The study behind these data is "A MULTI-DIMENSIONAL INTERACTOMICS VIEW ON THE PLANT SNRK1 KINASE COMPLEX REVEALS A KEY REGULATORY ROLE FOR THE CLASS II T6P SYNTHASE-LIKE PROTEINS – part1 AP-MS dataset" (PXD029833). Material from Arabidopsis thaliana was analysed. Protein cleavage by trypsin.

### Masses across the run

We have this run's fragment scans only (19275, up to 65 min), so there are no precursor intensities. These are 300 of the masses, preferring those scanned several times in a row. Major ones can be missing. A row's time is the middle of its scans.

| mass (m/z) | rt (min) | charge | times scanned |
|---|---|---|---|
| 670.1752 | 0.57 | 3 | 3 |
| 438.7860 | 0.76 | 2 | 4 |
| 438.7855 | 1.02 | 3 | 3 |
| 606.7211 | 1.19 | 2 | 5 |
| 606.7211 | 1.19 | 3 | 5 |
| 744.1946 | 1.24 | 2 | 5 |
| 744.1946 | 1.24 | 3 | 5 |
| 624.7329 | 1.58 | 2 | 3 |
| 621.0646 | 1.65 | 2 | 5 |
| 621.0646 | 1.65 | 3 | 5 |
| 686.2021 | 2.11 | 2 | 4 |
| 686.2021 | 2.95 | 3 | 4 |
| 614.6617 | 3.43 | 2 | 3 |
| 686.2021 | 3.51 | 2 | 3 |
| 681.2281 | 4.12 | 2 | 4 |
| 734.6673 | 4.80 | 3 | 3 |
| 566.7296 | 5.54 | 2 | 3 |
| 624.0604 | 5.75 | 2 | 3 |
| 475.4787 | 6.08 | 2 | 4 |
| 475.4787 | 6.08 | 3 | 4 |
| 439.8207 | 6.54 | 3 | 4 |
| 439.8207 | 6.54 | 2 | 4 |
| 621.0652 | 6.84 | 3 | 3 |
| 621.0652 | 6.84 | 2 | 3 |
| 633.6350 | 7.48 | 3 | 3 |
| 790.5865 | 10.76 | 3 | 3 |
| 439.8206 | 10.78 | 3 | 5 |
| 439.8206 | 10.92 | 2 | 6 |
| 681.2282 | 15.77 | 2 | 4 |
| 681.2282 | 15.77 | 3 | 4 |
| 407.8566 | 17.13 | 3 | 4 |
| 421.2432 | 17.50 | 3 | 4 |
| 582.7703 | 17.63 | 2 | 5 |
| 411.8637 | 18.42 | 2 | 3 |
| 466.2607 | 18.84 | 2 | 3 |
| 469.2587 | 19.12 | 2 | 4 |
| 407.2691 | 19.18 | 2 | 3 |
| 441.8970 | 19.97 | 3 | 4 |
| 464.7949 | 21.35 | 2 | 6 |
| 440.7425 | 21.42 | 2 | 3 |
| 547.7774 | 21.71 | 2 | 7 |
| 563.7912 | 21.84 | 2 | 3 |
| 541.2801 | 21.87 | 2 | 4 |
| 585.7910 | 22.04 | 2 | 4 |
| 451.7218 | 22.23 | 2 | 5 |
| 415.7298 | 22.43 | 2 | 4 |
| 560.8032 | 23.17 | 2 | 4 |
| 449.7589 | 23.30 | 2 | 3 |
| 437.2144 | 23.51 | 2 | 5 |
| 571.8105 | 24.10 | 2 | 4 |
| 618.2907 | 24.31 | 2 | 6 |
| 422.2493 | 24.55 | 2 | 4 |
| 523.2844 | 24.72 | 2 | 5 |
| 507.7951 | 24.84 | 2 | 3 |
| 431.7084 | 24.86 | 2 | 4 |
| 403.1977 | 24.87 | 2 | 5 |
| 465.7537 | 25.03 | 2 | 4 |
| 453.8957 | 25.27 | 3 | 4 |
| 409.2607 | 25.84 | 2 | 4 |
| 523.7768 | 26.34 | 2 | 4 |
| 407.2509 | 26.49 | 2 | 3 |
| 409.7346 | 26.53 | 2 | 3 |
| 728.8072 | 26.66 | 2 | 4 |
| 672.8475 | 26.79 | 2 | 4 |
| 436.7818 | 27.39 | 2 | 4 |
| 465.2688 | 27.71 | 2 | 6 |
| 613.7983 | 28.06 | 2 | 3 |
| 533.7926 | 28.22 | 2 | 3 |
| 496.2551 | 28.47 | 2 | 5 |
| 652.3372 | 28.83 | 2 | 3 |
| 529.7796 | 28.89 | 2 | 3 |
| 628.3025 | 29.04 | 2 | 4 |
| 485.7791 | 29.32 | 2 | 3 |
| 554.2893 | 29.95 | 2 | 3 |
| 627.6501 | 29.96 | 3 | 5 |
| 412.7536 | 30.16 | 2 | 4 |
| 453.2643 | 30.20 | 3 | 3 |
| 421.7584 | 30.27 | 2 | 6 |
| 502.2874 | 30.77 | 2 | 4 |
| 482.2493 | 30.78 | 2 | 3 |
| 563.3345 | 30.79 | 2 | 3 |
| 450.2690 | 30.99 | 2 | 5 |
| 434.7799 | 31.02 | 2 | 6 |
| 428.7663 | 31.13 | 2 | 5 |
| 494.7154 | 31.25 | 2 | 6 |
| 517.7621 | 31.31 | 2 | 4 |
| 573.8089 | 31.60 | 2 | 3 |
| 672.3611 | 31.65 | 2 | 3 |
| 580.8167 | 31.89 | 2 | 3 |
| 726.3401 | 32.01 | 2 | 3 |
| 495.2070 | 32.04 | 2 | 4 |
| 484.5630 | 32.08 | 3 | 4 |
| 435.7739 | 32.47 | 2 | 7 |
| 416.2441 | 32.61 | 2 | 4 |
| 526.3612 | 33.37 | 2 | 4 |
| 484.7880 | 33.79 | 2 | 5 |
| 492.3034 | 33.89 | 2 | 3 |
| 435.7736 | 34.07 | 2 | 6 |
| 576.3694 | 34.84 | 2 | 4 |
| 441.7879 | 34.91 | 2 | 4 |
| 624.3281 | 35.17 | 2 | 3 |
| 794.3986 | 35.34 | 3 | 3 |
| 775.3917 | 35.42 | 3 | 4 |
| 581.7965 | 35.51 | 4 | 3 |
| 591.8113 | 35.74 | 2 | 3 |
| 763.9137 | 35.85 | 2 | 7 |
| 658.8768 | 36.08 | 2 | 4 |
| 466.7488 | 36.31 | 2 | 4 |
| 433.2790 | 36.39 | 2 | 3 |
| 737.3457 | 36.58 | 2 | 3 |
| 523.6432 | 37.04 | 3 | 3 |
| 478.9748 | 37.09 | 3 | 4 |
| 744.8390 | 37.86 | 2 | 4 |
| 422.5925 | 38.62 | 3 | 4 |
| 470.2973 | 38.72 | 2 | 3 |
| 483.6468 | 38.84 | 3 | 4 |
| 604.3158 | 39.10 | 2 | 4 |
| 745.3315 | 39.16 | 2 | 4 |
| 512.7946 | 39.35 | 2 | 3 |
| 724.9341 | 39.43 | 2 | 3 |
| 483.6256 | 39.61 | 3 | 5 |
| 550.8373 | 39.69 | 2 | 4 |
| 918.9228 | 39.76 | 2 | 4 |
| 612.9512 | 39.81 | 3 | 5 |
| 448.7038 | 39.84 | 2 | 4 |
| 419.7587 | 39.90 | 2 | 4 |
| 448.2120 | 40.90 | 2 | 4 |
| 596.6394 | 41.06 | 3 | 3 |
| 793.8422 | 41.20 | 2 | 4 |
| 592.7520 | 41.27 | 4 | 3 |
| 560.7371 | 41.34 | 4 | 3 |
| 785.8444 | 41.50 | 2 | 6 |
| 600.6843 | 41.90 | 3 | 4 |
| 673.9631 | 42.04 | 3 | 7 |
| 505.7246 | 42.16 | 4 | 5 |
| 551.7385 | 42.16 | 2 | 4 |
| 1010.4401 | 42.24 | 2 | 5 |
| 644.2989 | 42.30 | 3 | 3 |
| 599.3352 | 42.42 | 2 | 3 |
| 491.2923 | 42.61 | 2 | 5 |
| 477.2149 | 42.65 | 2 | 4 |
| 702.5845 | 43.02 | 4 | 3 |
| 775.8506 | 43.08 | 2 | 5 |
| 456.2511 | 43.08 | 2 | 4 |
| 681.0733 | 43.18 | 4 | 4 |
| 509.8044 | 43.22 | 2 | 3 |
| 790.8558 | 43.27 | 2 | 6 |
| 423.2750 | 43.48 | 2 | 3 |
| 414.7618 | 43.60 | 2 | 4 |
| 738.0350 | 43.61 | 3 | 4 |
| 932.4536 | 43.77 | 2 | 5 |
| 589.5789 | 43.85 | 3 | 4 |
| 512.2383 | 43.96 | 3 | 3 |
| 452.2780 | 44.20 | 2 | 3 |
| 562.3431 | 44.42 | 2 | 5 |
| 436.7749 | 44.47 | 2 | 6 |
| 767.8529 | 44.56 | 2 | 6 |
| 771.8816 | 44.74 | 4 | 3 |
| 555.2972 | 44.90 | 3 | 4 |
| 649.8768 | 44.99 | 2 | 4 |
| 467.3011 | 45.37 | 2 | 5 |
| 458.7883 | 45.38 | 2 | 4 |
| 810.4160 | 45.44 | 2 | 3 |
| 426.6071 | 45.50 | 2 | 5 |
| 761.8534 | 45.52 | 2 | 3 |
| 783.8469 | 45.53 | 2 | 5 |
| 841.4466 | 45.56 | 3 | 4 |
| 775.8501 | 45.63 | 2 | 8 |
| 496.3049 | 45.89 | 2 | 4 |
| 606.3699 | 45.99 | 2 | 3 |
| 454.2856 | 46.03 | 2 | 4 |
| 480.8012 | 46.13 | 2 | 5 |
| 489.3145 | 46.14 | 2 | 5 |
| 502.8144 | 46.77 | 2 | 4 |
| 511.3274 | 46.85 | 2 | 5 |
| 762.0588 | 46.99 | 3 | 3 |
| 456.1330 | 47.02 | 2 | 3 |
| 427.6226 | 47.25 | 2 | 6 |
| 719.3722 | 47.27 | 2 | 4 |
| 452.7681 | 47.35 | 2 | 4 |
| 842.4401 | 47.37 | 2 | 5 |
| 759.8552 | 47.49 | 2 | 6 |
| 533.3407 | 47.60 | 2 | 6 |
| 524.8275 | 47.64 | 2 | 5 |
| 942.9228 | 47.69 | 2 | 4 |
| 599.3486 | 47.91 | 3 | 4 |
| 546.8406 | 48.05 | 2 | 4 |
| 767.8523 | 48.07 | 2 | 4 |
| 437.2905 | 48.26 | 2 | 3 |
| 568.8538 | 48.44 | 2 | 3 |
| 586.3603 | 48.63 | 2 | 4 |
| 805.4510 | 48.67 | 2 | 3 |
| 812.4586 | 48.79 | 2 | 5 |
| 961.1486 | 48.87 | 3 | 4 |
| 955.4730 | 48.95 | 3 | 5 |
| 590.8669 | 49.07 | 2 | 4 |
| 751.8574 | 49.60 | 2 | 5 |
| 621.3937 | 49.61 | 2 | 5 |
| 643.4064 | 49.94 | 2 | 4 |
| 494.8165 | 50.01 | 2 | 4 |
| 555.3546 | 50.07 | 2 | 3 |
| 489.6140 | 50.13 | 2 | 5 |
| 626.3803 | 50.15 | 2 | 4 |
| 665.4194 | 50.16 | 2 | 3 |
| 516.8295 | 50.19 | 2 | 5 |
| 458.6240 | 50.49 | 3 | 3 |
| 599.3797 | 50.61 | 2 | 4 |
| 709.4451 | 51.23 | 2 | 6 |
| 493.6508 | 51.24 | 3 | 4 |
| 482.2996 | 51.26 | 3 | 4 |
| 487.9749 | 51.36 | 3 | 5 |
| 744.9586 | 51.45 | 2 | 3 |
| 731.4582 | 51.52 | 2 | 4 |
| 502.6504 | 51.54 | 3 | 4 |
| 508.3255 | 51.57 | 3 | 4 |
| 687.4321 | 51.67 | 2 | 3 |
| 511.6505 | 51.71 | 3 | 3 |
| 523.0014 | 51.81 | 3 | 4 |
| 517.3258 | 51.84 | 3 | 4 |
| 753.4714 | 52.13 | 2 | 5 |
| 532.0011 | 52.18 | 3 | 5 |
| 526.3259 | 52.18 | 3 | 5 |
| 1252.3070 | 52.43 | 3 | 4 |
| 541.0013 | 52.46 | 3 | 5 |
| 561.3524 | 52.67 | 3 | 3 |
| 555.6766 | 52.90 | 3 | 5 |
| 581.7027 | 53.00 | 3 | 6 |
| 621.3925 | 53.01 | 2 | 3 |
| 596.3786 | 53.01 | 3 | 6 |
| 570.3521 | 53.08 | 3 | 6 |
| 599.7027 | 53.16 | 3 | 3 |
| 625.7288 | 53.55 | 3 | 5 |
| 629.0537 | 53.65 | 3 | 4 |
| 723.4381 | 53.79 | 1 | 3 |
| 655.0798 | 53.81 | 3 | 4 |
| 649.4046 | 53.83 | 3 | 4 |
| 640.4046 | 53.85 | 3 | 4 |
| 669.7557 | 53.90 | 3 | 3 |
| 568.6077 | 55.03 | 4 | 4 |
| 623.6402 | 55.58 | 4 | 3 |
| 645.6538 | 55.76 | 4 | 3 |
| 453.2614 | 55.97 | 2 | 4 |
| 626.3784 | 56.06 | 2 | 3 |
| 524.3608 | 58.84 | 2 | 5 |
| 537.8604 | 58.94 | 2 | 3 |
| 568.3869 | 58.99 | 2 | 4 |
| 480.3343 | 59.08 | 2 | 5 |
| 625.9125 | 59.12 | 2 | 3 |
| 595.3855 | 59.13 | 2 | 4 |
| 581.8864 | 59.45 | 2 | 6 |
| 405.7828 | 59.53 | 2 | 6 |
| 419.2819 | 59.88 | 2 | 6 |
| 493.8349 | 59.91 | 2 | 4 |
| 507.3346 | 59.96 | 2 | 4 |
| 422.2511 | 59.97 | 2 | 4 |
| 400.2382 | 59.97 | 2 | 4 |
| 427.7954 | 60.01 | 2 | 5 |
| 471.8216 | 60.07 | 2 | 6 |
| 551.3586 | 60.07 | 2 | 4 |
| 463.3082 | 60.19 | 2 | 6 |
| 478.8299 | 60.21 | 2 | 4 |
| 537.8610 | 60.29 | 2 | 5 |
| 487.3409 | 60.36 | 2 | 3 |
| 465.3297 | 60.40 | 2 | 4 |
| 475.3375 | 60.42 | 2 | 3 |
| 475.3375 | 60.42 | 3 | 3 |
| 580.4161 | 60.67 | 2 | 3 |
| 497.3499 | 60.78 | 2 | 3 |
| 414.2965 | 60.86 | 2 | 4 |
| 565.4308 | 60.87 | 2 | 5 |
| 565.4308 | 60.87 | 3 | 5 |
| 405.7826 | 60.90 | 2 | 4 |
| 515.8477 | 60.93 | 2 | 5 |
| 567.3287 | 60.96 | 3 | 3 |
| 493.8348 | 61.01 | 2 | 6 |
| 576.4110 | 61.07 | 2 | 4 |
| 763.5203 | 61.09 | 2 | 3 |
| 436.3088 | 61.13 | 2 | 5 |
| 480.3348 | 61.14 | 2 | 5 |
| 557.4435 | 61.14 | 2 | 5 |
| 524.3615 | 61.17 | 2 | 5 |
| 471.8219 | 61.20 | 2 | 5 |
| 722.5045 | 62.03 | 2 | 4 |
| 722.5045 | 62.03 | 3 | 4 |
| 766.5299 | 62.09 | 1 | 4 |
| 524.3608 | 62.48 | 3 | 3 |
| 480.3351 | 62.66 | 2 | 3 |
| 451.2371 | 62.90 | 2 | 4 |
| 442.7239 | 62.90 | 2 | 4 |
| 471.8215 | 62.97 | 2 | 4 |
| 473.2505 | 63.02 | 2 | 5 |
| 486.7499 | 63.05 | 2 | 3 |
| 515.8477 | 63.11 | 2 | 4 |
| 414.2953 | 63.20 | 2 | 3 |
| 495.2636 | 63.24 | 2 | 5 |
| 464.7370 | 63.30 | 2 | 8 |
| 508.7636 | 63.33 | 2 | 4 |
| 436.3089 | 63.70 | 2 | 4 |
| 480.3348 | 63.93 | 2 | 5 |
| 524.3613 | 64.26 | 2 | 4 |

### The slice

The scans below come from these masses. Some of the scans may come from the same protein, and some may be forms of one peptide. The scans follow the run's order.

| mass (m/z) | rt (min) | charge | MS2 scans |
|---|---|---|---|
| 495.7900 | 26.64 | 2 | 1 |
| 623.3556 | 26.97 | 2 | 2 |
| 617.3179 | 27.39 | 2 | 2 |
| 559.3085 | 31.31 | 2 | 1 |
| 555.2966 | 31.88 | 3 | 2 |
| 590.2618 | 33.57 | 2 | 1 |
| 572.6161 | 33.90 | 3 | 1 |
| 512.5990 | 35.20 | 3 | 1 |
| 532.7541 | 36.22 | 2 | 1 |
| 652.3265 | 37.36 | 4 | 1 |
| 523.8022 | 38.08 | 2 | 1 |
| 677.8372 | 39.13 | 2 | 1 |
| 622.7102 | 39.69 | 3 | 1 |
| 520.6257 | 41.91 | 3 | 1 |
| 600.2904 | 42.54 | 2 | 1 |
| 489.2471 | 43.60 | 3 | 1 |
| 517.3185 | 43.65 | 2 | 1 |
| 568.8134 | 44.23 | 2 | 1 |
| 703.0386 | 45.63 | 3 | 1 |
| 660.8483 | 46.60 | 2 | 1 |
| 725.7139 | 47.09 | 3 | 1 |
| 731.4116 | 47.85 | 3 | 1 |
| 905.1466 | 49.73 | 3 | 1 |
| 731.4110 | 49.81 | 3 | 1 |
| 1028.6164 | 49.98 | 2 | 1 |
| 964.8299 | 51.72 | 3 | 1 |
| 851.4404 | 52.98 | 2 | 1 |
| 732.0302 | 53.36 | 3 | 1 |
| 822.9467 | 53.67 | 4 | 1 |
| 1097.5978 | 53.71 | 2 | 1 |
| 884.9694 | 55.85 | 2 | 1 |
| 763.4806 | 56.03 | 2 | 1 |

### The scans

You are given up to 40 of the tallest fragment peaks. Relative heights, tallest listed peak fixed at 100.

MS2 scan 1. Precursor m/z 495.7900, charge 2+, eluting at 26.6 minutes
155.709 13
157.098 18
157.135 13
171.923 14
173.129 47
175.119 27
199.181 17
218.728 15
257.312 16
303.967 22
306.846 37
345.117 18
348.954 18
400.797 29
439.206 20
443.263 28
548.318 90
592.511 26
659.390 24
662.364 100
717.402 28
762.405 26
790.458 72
Assigned peaks: 175.119 (y1 +R), 548.318 (y4 +PYL), 662.364 (y5 +N), 790.458 (y6 +K), 443.263 (b4), 173.129 (a2)
Leading candidate: SLKNPYLR, high
Protein: Protein EXORDIUM-like 2 (EXL2, Q9FE06)

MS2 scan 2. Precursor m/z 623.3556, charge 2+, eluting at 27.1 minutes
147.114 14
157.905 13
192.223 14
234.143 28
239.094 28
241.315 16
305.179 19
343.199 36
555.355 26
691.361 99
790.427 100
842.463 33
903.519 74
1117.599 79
Assigned peaks: 147.114 (y1 +K), 234.143 (y2 +S), 305.179 (y3 +A), 691.361 (y7), 790.427 (y8 +V), 903.519 (y9 +L), 1117.599 (y11 +DV), 343.199 (b3 +KDV), 555.355 (b5 +LV), 842.463 (b8 +ATD)
Leading candidate: KDVLVATDVASK, high
Protein: DEAD-box ATP-dependent RNA helicase 35 (RH35, Q9LU46) (or a close relative)

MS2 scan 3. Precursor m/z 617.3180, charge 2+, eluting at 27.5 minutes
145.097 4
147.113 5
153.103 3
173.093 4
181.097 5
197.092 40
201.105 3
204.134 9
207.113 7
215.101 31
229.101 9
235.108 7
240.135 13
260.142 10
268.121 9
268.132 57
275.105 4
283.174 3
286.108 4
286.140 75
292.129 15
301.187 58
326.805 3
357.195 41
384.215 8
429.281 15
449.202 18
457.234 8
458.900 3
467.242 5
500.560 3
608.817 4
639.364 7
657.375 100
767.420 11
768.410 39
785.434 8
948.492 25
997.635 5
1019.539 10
Assigned peaks: 147.113 (y1 +K), 204.134 (y2 +G), 301.187 (y3 +P), 429.281 (y4 +K), 657.375 (y6 +PM), 785.434 (y7 +Q), 948.492 (y8 +Y), 1019.539 (y9 +A), 215.101 (b2 +(ac)-AT), 286.140 (b3 +A), 449.202 (b4 +Y), 283.174 (y3-18), 768.410 (y7-17), 197.092 (b2-18), 268.132 (b3-18), 145.097 (int(TA-28)), 173.093 (int(TA)), 201.105 (int(PM-28)), 207.113 (int(AY-28)), 229.101 (int(PM)), 235.108 (int(AY)), 260.142 (int(MK)), 292.129 (int(YQ)), 357.195 (int(PMK))
Leading candidate: (ac)-ATAYQPMKPGK, high
Protein: Small ribosomal subunit protein uS10z/uS10x (RPS20A, P49200)

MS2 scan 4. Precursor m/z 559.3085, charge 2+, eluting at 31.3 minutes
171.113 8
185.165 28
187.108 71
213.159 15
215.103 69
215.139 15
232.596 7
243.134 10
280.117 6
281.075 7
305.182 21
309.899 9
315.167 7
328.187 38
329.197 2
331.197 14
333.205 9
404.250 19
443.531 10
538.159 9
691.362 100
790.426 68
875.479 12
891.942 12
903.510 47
Against scan 2, this peptide measures about 128.09 Da lighter. Shared peaks include scan 2's y3, y7, y8 and y9. Shifted by that mass: that scan's b3 to 215.103 (b2 here).
Assigned peaks: 305.182 (y3 +ASK), 404.250 (y4 +V), 691.362 (y7 +ATD), 790.426 (y8 +V), 903.510 (y9 +L), 215.103 (b2 +DV), 328.187 (b3 +L), 187.108 (a2), 171.113 (int(VA)), 185.165 (int(VL-28)), 213.159 (int(VL))
Leading candidate: DVLVATDVASK, high
Protein: DEAD-box ATP-dependent RNA helicase 35 (RH35, Q9LU46) (or a close relative)

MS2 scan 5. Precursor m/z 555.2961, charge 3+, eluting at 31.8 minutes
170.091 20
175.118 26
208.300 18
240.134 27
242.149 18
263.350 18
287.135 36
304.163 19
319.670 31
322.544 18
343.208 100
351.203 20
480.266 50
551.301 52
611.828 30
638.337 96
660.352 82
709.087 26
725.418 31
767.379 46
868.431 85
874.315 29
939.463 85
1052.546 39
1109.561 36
Assigned peaks: 175.118 (y1 +R), 343.208 (y3 +PA), 480.266 (y4 +H), 551.301 (y5 +A), 638.337 (y6 +S), 319.670 (y6^2+), 767.379 (y7 +E), 868.431 (y8 +T), 939.463 (y9 +A), 1052.546 (y10 +L), 1109.561 (y11 +G), 611.828 (y12^2+ +L), 660.352 (y13^2+ +P), 725.418 (b7), 240.134 (b2-18), 242.149 (int(GLA))
Leading candidate: KESPLGLATESAHPAR, high
Protein: H/ACA ribonucleoprotein complex subunit 3-like protein (At2g20490, Q93XX8)

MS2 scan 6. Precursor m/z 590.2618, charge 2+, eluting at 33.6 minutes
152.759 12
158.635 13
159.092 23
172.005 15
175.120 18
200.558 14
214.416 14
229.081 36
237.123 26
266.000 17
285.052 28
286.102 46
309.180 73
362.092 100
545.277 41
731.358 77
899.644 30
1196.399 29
Assigned peaks: 175.120 (y1 +R), 545.277 (y4 +NQQ), 731.358 (y5 +W), 229.081 (b2 +(ac)-AD), 286.102 (b3 +G), 159.092 (immonium W)
Leading candidate: (ac)-ADGYWNQQR, high
Protein: Nuclear speckle RNA-binding protein A (NSRA, A1A6K6)

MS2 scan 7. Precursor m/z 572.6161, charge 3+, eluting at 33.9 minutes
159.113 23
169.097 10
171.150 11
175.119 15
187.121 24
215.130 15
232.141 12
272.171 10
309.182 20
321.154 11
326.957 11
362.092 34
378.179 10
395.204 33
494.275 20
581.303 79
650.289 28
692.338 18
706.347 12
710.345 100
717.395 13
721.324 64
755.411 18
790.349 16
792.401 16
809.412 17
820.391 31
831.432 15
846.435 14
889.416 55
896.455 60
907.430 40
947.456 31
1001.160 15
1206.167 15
Assigned peaks: 175.119 (y1 +R), 232.141 (y2 +G), 395.204 (y3 +Y), 494.275 (y4 +V), 581.303 (y5 +S), 710.345 (y6 +E), 809.412 (y7 +V), 896.455 (y8 +S), 650.289 (b5), 721.324 (b6 +A), 820.391 (b7 +V), 907.430 (b8 +S), 378.179 (y3-17), 692.338 (y6-18), 792.401 (y7-17), 889.416 (b8-18)
Leading candidate: YRNSEAVSVESVYGR, high
Protein: Uncharacterized protein (MGO3.1, Q9LVH1)

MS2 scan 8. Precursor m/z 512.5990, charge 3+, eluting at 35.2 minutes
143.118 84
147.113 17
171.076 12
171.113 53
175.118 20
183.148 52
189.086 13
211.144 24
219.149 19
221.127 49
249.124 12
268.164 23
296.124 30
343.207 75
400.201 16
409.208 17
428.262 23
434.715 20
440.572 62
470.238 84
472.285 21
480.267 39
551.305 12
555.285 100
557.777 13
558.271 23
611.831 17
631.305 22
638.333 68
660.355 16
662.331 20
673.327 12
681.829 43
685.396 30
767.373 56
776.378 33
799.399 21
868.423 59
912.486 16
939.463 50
Against scan 5, this peptide measures about 128.09 Da lighter. Shared peaks include that scan's y4, y5, y6, y7, y8, y9, y12^2+ and y13^2+.
Assigned peaks: 175.118 (y1 +R), 343.207 (y3 +PA), 480.267 (y4 +H), 551.305 (y5 +A), 638.333 (y6 +S), 767.373 (y7 +E), 868.423 (y8 +T), 434.715 (y8^2+), 939.463 (y9 +A), 470.238 (y9^2+), 555.285 (y11^2+ +GL), 611.831 (y12^2+ +L), 660.355 (y13^2+ +P), 440.572 (y13^3+), 296.124 (b3-18), 409.208 (b4-18), 189.086 (a2), 143.118 (int(LG-28)), 171.113 (int(LG)), 183.148 (int(PL-28)), 211.144 (int(PL)), 268.164 (int(PLG))
Leading candidate: ESPLGLATESAHPAR, high
Protein: H/ACA ribonucleoprotein complex subunit 3-like protein (At2g20490, Q93XX8)

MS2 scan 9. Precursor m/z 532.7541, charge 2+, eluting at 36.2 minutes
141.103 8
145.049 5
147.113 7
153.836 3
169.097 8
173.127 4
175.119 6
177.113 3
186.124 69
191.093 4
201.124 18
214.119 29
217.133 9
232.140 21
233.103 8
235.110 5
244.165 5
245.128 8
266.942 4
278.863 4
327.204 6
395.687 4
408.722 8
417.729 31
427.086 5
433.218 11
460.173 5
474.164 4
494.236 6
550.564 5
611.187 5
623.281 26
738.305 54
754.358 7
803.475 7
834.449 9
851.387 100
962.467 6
Assigned peaks: 175.119 (y1 +R), 232.140 (y2 +G), 494.236 (y4 +FD), 623.281 (y5 +E), 738.305 (y6 +D), 851.387 (y7 +I), 214.119 (b2 +NV), 327.204 (b3 +I), 186.124 (a2)
Leading candidate: NVIDEFDGR, high
Protein: Uncharacterized protein (MGO3.1, Q9LVH1)

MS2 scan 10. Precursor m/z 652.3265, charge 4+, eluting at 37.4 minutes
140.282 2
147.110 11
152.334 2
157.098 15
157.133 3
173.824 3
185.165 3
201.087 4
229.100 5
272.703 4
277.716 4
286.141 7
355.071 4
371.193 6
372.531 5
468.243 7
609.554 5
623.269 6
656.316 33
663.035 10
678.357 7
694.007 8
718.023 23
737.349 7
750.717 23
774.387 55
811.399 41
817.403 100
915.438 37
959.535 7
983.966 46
Assigned peaks: 147.110 (y1 +K), 468.243 (y4 +SSF), 915.438 (y16^2+), 983.966 (y17^2+ +H), 656.316 (y17^3+), 694.007 (y18^3+ +I), 750.717 (y20^3+ +VA), 774.387 (y21^3+ +A), 817.403 (y22^3+ +E), 157.098 (b2 +GV), 286.141 (b3 +E), 201.087 (int(EA)), 371.193 (int(EAVA))
Leading candidate: GVEAVAIHGGKDQEDREYAISSFK, fairly high
Protein: DEAD-box ATP-dependent RNA helicase 35 (RH35, Q9LU46)

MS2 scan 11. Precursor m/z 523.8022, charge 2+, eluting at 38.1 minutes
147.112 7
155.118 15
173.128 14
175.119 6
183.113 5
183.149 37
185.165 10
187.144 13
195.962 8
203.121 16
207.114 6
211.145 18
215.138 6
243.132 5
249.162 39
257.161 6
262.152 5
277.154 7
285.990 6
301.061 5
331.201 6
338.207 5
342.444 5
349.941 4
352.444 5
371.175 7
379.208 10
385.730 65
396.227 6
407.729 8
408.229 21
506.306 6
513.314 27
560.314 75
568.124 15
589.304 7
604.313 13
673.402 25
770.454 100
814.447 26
Assigned peaks: 175.119 (y1 +R), 262.152 (y2 +S), 560.314 (y5 +ANI), 673.402 (y6 +I), 770.454 (y7 +P), 385.730 (y7^2+), 277.154 (b2 +YL), 249.162 (a2), 183.149 (int(LP-28)), 211.145 (int(LP)), 396.227 (int(PIAN))
Leading candidate: YLPIANISR, fairly high
Protein: Nuclear transcription factor Y subunit B-1 (NFYB1, Q9SLG0)

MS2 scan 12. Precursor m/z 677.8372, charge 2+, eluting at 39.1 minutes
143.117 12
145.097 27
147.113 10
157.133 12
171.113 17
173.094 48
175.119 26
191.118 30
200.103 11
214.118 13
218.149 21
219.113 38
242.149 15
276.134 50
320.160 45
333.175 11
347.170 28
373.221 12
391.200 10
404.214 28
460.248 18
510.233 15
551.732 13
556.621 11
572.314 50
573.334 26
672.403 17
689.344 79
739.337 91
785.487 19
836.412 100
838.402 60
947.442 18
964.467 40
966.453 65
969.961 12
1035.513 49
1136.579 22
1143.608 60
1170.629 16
Assigned peaks: 147.113 (y1 +K), 218.149 (y2 +A), 333.175 (y3 +D), 404.214 (y4 +A), 689.344 (y7 +GEV), 836.412 (y8 +F), 964.467 (y9 +Q), 1035.513 (y10 +A), 173.094 (b2 +TA), 320.160 (b3 +F), 391.200 (b4 +A), 947.442 (y9-17), 145.097 (a2), 347.170 (int(FAQ))
Leading candidate: TAFAQFGEVADAK, high
Protein: Organelle RRM domain-containing protein 2, mitochondrial (ORRM2, Q9FIU6)

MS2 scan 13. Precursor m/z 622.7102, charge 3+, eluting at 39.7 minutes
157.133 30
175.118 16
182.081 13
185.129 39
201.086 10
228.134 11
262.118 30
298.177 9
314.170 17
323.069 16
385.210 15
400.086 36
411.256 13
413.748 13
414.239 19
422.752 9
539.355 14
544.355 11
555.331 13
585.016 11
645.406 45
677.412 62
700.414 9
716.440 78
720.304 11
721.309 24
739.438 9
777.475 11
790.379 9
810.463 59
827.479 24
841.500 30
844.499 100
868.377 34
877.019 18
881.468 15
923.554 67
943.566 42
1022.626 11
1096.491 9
Assigned peaks: 175.118 (y1 +R), 544.355 (y4 +QLK), 645.406 (y5 +T), 716.440 (y6 +A), 844.499 (y7 +Q), 422.752 (y7^2+), 943.566 (y8 +V), 677.412 (y12^2+), 841.500 (y15^2+ +EAK), 877.019 (y16^2+ +A), 585.016 (y16^3+), 185.129 (b2 +LA), 314.170 (b3 +E), 385.210 (b4 +A), 810.463 (b8), 923.554 (b9 +L), 1022.626 (b10 +V), 827.479 (y7-17), 413.748 (y7-18^2+), 414.239 (y7-17^2+), 157.133 (a2), 201.086 (int(AE)), 228.134 (int(VQ)), 298.177 (int(PSL)), 411.256 (int(PSLL))
Leading candidate: LAEAKPSLLVQATQLKR, high
Protein: DEAD-box ATP-dependent RNA helicase 35 (RH35, Q9LU46)

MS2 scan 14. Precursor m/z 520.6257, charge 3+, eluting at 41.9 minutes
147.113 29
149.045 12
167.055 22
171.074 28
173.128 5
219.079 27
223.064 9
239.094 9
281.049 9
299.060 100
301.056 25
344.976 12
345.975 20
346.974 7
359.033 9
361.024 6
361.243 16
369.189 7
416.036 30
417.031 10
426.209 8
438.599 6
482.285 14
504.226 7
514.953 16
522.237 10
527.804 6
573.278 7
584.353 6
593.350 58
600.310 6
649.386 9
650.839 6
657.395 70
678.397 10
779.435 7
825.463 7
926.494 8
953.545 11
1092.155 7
Assigned peaks: 147.113 (y1 +K), 361.243 (y3 +TL), 593.350 (y10^2+), 657.395 (y11^2+ +K), 438.599 (y11^3+), 522.237 (b4), 600.310 (b10^2+), 650.839 (b11^2+ +T), 584.353 (y10-18^2+), 504.226 (b4-18), 219.079 (a2), 514.953 (prec-17^3+)
Leading candidate: DMKFPRPVLDTLK, high
Protein: DEAD-box ATP-dependent RNA helicase 35 (RH35, Q9LU46)

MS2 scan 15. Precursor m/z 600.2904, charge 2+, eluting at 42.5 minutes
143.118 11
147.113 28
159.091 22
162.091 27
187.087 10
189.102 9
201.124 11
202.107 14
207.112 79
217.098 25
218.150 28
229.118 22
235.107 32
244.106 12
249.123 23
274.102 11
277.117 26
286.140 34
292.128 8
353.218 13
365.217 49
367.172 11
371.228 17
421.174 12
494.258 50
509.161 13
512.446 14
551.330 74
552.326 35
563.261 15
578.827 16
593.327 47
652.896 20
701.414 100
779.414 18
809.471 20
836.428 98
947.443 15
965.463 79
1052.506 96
Assigned peaks: 147.113 (y1 +K), 218.150 (y2 +A), 365.217 (y3 +F), 494.258 (y4 +E), 593.327 (y5 +V), 779.414 (y6 +W), 836.428 (y7 +G), 965.463 (y8 +E), 1052.506 (y9 +S), 235.107 (b2 +FS), 421.174 (b4 +EG), 201.124 (y2-17), 217.098 (b2-18), 207.112 (a2), 229.118 (int(VE)), 244.106 (int(GW)), 249.123 (int(EF-28)), 274.102 (int(SEG)), 277.117 (int(EF)), 159.091 (immonium W)
Leading candidate: FSEGWVEFAK, high
Protein: hypothetical protein (AT9943_LOCUS13796, A0A7G2ERR2)

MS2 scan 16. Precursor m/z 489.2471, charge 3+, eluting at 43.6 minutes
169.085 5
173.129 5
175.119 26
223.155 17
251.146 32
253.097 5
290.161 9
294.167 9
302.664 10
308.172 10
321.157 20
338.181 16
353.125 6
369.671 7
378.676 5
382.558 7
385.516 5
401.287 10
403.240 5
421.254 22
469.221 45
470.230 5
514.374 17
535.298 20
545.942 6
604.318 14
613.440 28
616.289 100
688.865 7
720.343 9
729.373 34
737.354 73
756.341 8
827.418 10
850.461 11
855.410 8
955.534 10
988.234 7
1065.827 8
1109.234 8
Assigned peaks: 175.119 (y1 +R), 338.181 (y2 +Y), 469.221 (y3 +M), 616.289 (y4 +F), 729.373 (y5 +I), 251.146 (b2 +HL), 308.172 (b3 +G), 421.254 (b4 +L), 535.298 (b5 +N), 737.354 (b7 +SD), 321.157 (y2-17), 290.161 (b3-18), 403.240 (b4-18), 604.318 (b6-18), 302.664 (b6-18^2+), 223.155 (a2)
Leading candidate: HLGLNSDIFMYR, high
Protein: FCS-Like Zinc finger 3 (FLZ3, O80506)

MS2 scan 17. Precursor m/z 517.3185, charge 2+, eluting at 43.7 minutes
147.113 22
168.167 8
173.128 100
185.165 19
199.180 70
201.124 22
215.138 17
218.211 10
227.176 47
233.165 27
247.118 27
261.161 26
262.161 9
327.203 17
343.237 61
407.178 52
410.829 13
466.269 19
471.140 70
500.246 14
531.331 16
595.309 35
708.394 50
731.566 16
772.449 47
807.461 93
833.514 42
Assigned peaks: 147.113 (y1 +K), 466.269 (y4 +FTA), 595.309 (y5 +E), 708.394 (y6 +I), 807.461 (y7 +V), 227.176 (b2 +LL), 201.124 (y2-17), 199.180 (a2)
Leading candidate: LLVIEFTAK, fairly high
Protein: Thioredoxin H8 (TRX8, Q9CAS1)

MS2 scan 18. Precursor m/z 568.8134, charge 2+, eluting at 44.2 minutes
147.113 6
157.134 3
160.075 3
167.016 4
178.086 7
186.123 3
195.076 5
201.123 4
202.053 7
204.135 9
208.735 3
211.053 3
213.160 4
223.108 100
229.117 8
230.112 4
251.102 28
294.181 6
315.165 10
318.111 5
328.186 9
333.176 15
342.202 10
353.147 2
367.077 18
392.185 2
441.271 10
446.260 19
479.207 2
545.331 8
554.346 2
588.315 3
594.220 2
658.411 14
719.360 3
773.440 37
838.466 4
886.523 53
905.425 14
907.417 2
Assigned peaks: 147.113 (y1 +K), 204.135 (y2 +G), 333.176 (y3 +E), 446.260 (y4 +I), 545.331 (y5 +V), 658.411 (y6 +L), 773.440 (y7 +D), 886.523 (y8 +L), 251.102 (b2 +SY), 186.123 (y2-18), 315.165 (y3-18), 223.108 (a2), 201.123 (int(LD-28)), 213.160 (int(LV)), 229.117 (int(LD)), 328.186 (int(DLV)), 342.202 (int(LDL)), 441.271 (int(LDLV))
Leading candidate: SYLDLVIEGK, high
Protein: 26S proteasome non-ATPase regulatory subunit 7 homolog A (RPN8A, O24412)

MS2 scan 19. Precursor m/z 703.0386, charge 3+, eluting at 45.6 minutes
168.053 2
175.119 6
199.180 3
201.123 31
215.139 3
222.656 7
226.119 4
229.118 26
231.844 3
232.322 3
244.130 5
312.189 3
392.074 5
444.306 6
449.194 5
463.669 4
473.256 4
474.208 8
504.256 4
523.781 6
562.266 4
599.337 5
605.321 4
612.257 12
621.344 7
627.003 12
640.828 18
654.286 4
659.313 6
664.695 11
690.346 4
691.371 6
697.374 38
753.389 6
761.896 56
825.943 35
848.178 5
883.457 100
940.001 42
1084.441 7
Assigned peaks: 175.119 (y1 +R), 444.306 (y3 +IR), 222.656 (y3^2+), 473.256 (y8^2+), 523.781 (y9^2+ +T), 605.321 (y10^2+ +Y), 640.828 (y11^2+ +A), 697.374 (y12^2+ +I), 761.896 (y13^2+ +E), 825.943 (y14^2+ +K), 883.457 (y15^2+ +D), 940.001 (y16^2+ +I), 627.003 (y16^3+), 664.695 (y17^3+ +I), 229.118 (b2 +DI), 753.389 (y13-17^2+), 201.123 (a2), 244.130 (int(DK))
Leading candidate: DIIDKEIAYTVSAEDIRR, high
Protein: hypothetical protein (AT9943_LOCUS12062, A0A7G2EQI7)

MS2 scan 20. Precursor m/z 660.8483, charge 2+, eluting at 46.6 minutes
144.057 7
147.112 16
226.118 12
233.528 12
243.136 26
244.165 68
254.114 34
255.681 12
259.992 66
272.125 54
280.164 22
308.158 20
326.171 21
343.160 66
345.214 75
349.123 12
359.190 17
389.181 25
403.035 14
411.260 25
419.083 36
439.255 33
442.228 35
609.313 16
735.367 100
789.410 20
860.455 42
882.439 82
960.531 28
Assigned peaks: 147.112 (y1 +K), 345.214 (y3 +PT), 735.367 (y7), 882.439 (y8 +F), 326.171 (b3 +(pyro)-QTL), 439.255 (b4 +L), 308.158 (b3-18), 411.260 (a4)
Leading candidate: (pyro)-QTLLFSATMPTK, fairly high
Protein: DEAD-box ATP-dependent RNA helicase 35 (RH35, Q9LU46)

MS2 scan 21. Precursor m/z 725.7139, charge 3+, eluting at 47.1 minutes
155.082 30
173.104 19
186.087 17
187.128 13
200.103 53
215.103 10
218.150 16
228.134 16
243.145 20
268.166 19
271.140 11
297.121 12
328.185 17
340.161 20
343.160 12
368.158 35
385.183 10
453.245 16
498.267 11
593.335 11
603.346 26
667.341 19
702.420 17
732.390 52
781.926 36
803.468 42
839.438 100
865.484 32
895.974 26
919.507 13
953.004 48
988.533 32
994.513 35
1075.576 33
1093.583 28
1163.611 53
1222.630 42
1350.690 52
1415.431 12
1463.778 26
Assigned peaks: 218.150 (y2 +AK), 603.346 (y5 +KQE), 702.420 (y6 +V), 865.484 (y7 +Y), 994.513 (y8 +E), 1093.583 (y9 +V), 1222.630 (y10 +E), 1350.690 (y11 +Q), 1463.778 (y12 +I), 732.390 (y12^2+), 781.926 (y13^2+ +V), 839.438 (y14^2+ +D), 895.974 (y15^2+ +L), 953.004 (y16^2+ +N), 200.103 (b3 +AGA), 271.140 (b4 +A), 385.183 (b5 +N), 498.267 (b6 +L), 1075.576 (y9-18), 667.341 (y11-17^2+), 368.158 (b5-17), 1163.611 (b12-18), 243.145 (a4), 186.087 (int(AN)), 215.103 (int(DV)), 228.134 (int(NL)), 328.185 (int(LDV)), 343.160 (int(NLD))
Leading candidate: AGAANLDVIQEVEYVKQEAK, high
Protein: DEAD-box ATP-dependent RNA helicase 35 (RH35, Q9LU46) (or a close relative)

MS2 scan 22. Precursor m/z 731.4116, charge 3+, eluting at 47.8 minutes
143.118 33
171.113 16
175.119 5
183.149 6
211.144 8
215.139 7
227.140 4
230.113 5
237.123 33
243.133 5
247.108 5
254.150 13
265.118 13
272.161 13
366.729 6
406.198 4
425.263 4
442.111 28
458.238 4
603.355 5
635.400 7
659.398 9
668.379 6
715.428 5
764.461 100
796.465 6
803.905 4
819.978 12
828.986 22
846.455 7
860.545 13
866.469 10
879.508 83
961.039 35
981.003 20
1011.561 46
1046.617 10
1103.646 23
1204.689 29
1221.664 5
Assigned peaks: 175.119 (y1 +R), 425.263 (y3 +HI), 635.400 (y5 +PL), 366.729 (y6^2+ +P), 860.545 (y7 +K), 1046.617 (y8 +W), 1103.646 (y9 +G), 1204.689 (y10 +T), 659.398 (y11^2+ +L), 764.461 (y13^2+ +PL), 828.986 (y14^2+ +E), 879.508 (y15^2+ +T), 961.039 (y16^2+ +Y), 1011.561 (y17^2+ +T), 171.113 (b2 +GI), 272.161 (b3 +T), 715.428 (y6-17), 819.978 (y14-18^2+), 254.150 (b3-18), 143.118 (a2), 183.149 (int(PL-28)), 211.144 (int(PL)), 215.139 (int(IT)), 237.123 (int(TY-28)), 247.108 (int(TY-18)), 265.118 (int(TY)), 458.238 (int(LTGW)), 668.379 (int(PLLTGW))
Leading candidate: GITYTEPLLTGWKPPLHIR, high
Protein: DEAD-box ATP-dependent RNA helicase 35 (RH35, Q9LU46)

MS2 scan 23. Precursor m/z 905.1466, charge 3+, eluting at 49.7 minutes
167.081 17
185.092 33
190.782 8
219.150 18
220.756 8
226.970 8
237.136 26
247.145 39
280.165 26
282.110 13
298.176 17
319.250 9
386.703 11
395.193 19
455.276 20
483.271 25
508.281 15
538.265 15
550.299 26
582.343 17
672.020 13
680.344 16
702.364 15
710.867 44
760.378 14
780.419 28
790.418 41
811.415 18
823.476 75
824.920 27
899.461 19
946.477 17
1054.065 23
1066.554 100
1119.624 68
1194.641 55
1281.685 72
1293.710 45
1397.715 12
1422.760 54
Assigned peaks: 823.476 (y7), 1194.641 (y10 +EEI), 1293.710 (y11 +V), 1422.760 (y12 +E), 780.419 (y13^2+ +H), 1066.554 (y19^2+), 247.145 (b2 +VF), 483.271 (b4 +VH), 582.343 (b5 +V), 899.461 (b8 +STE), 710.867 (b13^2+), 824.920 (b15^2+ +VE), 219.150 (a2), 455.276 (a4), 237.136 (int(VH))
Leading candidate: VFVHVSTEIAAHEVEEIGVEHLLR, fairly high
Protein: 26S proteasome non-ATPase regulatory subunit 7 homolog A (RPN8A, O24412)

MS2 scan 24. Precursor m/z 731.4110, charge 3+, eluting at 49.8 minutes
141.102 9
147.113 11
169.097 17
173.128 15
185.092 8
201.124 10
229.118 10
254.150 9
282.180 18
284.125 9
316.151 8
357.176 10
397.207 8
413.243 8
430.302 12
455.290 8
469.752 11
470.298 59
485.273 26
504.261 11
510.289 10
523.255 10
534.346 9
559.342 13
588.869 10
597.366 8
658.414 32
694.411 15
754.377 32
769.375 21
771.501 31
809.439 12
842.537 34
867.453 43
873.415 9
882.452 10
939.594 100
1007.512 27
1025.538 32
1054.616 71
Assigned peaks: 147.113 (y1 +K), 430.302 (y4 +LAV), 559.342 (y5 +E), 658.414 (y6 +V), 771.501 (y7 +L), 842.537 (y8 +A), 939.594 (y9 +P), 470.298 (y9^2+), 1054.616 (y10 +D), 485.273 (b4), 754.377 (b7 +PN(deam)G), 867.453 (b8 +L), 469.752 (b9^2+ +A), 1025.538 (b10 +S), 1007.512 (b10-18), 504.261 (b10-18^2+), 141.102 (int(PA-28)), 169.097 (int(PA)), 173.128 (int(SI-28)), 201.124 (int(SI)), 229.118 (int(ID)), 282.180 (int(PAL)), 284.125 (int(DPA)), 316.151 (int(SID)), 357.176 (int(LQD)), 397.207 (int(IDPA)), 413.243 (int(ALVE)), 455.290 (int(LVEL))
Leading candidate: KLQDPN(deam)GLASIDPALVELAVK, fairly high
Protein: hypothetical protein (At5g18540, A0A178ULJ7)

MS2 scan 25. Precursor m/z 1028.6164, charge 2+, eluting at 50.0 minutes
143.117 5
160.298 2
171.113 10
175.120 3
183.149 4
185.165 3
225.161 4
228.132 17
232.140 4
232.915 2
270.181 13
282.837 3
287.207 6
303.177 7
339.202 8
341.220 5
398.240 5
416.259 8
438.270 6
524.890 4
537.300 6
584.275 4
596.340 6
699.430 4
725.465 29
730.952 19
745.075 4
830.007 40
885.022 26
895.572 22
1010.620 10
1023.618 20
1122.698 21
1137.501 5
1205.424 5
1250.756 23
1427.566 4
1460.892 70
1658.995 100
Assigned peaks: 175.120 (y1 +R), 232.140 (y2 +G), 303.177 (y3 +A), 416.259 (y4 +L), 725.465 (y7 +PVI), 895.572 (y9 +GL), 1122.698 (y11 +VQ), 1250.756 (y12 +Q), 1460.892 (y14 +PI), 730.952 (y14^2+), 1658.995 (y16 +PT), 830.007 (y16^2+), 171.113 (b2 +GI), 270.181 (b3 +V), 398.240 (b4 +Q), 596.340 (b6 +PT), 885.022 (y17-18^2+), 143.117 (a2), 228.132 (int(VQ)), 339.202 (int(PIQ)), 341.220 (int(IVQ)), 438.270 (int(IVQP)), 537.300 (int(PTPIQ))
Leading candidate: GIVQPTPIQVQGLPVILAGR, high
Protein: DEAD-box ATP-dependent RNA helicase 35 (RH35, Q9LU46)

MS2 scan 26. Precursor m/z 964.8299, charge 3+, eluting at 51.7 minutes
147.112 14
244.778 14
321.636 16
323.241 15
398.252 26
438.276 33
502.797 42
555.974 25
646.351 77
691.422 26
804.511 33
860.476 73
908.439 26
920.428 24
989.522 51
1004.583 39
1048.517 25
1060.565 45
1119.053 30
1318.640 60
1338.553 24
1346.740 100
Assigned peaks: 147.112 (y1 +K), 646.351 (y7), 860.476 (y9 +TI), 989.522 (y10 +E), 1060.565 (y11 +A), 1318.640 (y13 +EE), 398.252 (b3 +QRI), 691.422 (b6 +PPV), 804.511 (b7 +L), 438.276 (b8^2+ +A), 1004.583 (b9 +E), 502.797 (b9^2+), 1346.740 (b12 +LND), 908.439 (b16-17^2+)
Leading candidate: QRIPPVLAELNDPMEEAETIANASGVK, fairly high
Protein: DEAD-box ATP-dependent RNA helicase 35 (RH35, Q9LU46)

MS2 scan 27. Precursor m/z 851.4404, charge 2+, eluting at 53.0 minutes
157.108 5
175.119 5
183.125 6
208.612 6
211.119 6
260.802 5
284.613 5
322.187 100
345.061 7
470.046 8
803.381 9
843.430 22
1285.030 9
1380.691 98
Assigned peaks: 175.119 (y1 +R), 322.187 (y2 +F), 1380.691 (b12), 157.108 (y1-18), 211.119 (b2-17)
Leading candidate: RAPSAFFVFLEDFR, low
Protein: High mobility group B protein 1 (HMGB1, O49595), if the peptide is right

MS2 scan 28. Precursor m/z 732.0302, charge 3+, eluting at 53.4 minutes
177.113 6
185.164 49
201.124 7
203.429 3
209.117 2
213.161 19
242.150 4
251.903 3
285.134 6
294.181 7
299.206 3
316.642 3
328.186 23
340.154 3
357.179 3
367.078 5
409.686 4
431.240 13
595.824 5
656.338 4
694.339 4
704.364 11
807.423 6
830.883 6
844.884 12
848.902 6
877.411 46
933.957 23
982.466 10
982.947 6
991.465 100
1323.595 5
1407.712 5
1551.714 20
Assigned peaks: 294.181 (y2 +FK), 431.240 (y3 +H), 595.824 (y9^2+), 848.902 (y13^2+), 877.411 (y14^2+ +G), 933.957 (y15^2+ +L), 991.465 (y16^2+ +D), 694.339 (y17^3+ +V), 213.161 (b2 +LV), 328.186 (b3 +D), 982.466 (y16-18^2+), 982.947 (y16-17^2+), 185.164 (a2), 285.134 (int(HF))
Leading candidate: LVDLGFEDDIREVFDHFK, fairly high
Protein: DEAD-box ATP-dependent RNA helicase 35 (RH35, Q9LU46)

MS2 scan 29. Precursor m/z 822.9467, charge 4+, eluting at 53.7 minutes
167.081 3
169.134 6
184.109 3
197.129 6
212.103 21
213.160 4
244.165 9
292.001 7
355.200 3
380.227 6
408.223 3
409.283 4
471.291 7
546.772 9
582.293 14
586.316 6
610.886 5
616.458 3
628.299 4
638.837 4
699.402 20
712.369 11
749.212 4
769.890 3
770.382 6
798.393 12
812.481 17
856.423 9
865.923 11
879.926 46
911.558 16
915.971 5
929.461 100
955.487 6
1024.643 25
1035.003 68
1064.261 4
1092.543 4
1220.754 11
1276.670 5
Assigned peaks: 244.165 (y2 +PK), 471.291 (y4 +VQ), 586.316 (y5 +D), 699.402 (y6 +I), 812.481 (y7 +I), 911.558 (y8 +V), 1024.643 (y9 +L), 1220.754 (y11 +PV), 610.886 (y11^2+), 628.299 (b5), 856.423 (b7 +LD), 955.487 (b8 +V), 1092.543 (b9 +H), 546.772 (b9^2+), 582.293 (b10^2+ +A), 1276.670 (b11 +L), 638.837 (b11^2+), 712.369 (b12^2+ +F), 769.890 (b13^2+ +N(deam)), 798.393 (b14^2+ +G), 879.926 (b15^2+ +Y), 929.461 (b16^2+ +V), 1035.003 (b18^2+ +PN), 355.200 (y3-17), 169.134 (int(VP-28)), 184.109 (int(PN-28)), 197.129 (int(VP)), 212.103 (int(PN)), 213.160 (int(VL)), 408.223 (int(VPNP)), 409.283 (int(PVLV))
Leading candidate: LRENDLDVHALFN(deam)GYVPNPVLVIIDVQPK, high
Protein: 26S proteasome non-ATPase regulatory subunit 7 homolog A (RPN8A, O24412) (or a close relative)

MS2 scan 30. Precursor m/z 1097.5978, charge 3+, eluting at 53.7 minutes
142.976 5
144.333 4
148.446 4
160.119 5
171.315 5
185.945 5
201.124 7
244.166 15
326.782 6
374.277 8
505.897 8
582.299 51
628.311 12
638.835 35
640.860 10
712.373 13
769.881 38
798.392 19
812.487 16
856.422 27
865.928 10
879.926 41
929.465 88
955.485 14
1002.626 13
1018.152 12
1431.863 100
Assigned peaks: 244.166 (y2 +PK), 812.487 (y7), 1431.863 (y13), 628.311 (b5), 856.422 (b7 +LD), 955.485 (b8 +V), 582.299 (b10^2+ +HA), 638.835 (b11^2+ +L), 712.373 (b12^2+ +F), 769.881 (b13^2+ +N(deam)), 798.392 (b14^2+ +G), 879.926 (b15^2+ +Y), 929.465 (b16^2+ +V)
Leading candidate: LRENDLDVHALFN(deam)GYVPNPVLVIIDVQPK isolated at M+2, fairly high
Protein: 26S proteasome non-ATPase regulatory subunit 7 homolog A (RPN8A, O24412) (or a close relative)

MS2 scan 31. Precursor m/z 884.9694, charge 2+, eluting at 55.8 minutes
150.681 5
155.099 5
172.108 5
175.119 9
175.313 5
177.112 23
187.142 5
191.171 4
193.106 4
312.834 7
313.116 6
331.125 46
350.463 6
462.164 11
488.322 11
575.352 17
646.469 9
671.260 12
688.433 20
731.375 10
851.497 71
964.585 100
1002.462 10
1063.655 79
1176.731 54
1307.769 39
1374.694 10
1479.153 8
Assigned peaks: 175.119 (y1 +R), 488.322 (y4 +SLI), 575.352 (y5 +S), 688.433 (y6 +L), 851.497 (y7 +Y), 964.585 (y8 +I), 1063.655 (y9 +V), 1176.731 (y10 +L), 1307.769 (y11 +M), 331.125 (b3 +TND), 462.164 (b4 +M), 313.116 (b3-18)
Leading candidate: TNDMMLVIYLSSLIR, high
Protein: 26S proteasome non-ATPase regulatory subunit 7 homolog A (RPN8A, O24412) (or a close relative)

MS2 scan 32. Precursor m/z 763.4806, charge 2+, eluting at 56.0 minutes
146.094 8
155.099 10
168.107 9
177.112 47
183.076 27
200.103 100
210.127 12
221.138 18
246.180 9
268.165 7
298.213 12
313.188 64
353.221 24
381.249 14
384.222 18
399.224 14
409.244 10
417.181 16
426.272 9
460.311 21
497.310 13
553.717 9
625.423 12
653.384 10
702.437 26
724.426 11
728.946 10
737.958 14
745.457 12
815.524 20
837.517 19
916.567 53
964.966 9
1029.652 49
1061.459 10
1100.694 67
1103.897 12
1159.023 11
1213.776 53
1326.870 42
Assigned peaks: 246.180 (y2 +VK), 460.311 (y4 +TI), 702.437 (y6 +LE), 815.524 (y7 +L), 916.567 (y8 +T), 1029.652 (y9 +L), 1100.694 (y10 +A), 1213.776 (y11 +L), 1326.870 (y12 +L), 200.103 (b2 +AQ), 313.188 (b3 +L), 426.272 (b4 +L), 497.310 (b5 +A), 183.076 (b2-17), 409.244 (b4-17), 298.213 (int(LLA))
Leading candidate: AQLLALTLLETIVK, high
Protein: TOM1-like protein 9 (TOL9, Q8L860)

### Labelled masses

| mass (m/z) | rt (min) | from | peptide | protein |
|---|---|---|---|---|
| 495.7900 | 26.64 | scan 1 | SLKNPYLR | EXL2 |
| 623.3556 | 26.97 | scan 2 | KDVLVATDVASK | RH35 (or a close relative) |
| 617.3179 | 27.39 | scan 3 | (ac)-ATAYQPMKPGK | RPS20A |
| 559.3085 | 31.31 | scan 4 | DVLVATDVASK | RH35 (or a close relative) |
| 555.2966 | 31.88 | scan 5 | KESPLGLATESAHPAR | At2g20490 |
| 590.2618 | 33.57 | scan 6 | (ac)-ADGYWNQQR | NSRA |
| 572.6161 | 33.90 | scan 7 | YRNSEAVSVESVYGR | MGO3.1 |
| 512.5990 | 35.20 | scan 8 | ESPLGLATESAHPAR | At2g20490 |
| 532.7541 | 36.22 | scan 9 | NVIDEFDGR | MGO3.1 |
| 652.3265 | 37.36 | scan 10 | GVEAVAIHGGKDQEDREYAISSFK | RH35 |
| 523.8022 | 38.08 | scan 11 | YLPIANISR | NFYB1 |
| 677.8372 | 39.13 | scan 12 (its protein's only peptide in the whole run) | TAFAQFGEVADAK | ORRM2 (rests on one peptide) |
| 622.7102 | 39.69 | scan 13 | LAEAKPSLLVQATQLKR | RH35 |
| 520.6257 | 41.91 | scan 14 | DMKFPRPVLDTLK | RH35 |
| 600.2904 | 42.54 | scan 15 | FSEGWVEFAK | hypothetical protein (A0A7G2ERR2) |
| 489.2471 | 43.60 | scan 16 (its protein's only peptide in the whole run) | HLGLNSDIFMYR | FLZ3 (rests on one peptide) |
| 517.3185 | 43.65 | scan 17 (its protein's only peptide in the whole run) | LLVIEFTAK | TRX8 (rests on one peptide) |
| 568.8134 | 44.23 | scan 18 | SYLDLVIEGK | RPN8A |
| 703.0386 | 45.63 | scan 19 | DIIDKEIAYTVSAEDIRR | hypothetical protein (A0A7G2EQI7) |
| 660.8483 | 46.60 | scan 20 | (pyro)-QTLLFSATMPTK | RH35 |
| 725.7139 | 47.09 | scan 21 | AGAANLDVIQEVEYVKQEAK | RH35 (or a close relative) |
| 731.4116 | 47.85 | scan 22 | GITYTEPLLTGWKPPLHIR | RH35 |
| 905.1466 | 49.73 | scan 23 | VFVHVSTEIAAHEVEEIGVEHLLR | RPN8A |
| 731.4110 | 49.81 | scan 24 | KLQDPN(deam)GLASIDPALVELAVK | hypothetical protein (A0A178ULJ7) |
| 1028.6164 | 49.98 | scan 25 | GIVQPTPIQVQGLPVILAGR | RH35 |
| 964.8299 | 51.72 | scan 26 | QRIPPVLAELNDPMEEAETIANASGVK | RH35 |
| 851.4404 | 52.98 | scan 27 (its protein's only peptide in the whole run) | RAPSAFFVFLEDFR (uncertain) | HMGB1, if the peptide is right (rests on one peptide) |
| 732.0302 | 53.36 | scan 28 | LVDLGFEDDIREVFDHFK | RH35 |
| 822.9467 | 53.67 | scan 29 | LRENDLDVHALFN(deam)GYVPNPVLVIIDVQPK | RPN8A (or a close relative) |
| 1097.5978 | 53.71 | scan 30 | LRENDLDVHALFN(deam)GYVPNPVLVIIDVQPK isolated at M+2 | RPN8A (or a close relative) |
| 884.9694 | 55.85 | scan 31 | TNDMMLVIYLSSLIR | RPN8A (or a close relative) |
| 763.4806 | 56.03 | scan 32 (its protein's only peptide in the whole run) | AQLLALTLLETIVK | TOL9 (rests on one peptide) |

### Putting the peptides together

- Scans 2, 4, 10, 13, 14, 20, 21, 22, 25, 26 and 28: 11 peptides of DEAD-box ATP-dependent RNA helicase 35 (RH35, Q9LU46). These scans cover residues 47-63, 100-118, 150-162, 165-184, 314-331, 335-346, 366-385, 421-444, 448-459 and 522-548 of its 591 residues. 3 of the peptides could also come from a close relative.
- Scans 5 and 8: 2 peptides of H/ACA ribonucleoprotein complex subunit 3-like protein (At2g20490, Q93XX8). These scans cover residues 19-34 of its 64 residues.
- Scans 7 and 9: 2 peptides of Uncharacterized protein (MGO3.1, Q9LVH1). These scans cover residues 87-95 and 99-113 of its 292 residues.
- Scans 18, 23, 29, 30 and 31: 4 peptides of 26S proteasome non-ATPase regulatory subunit 7 homolog A (RPN8A, O24412). These scans cover residues 108-136, 162-185, 218-227 and 261-275 of its 308 residues. 2 of the peptides could also come from a close relative.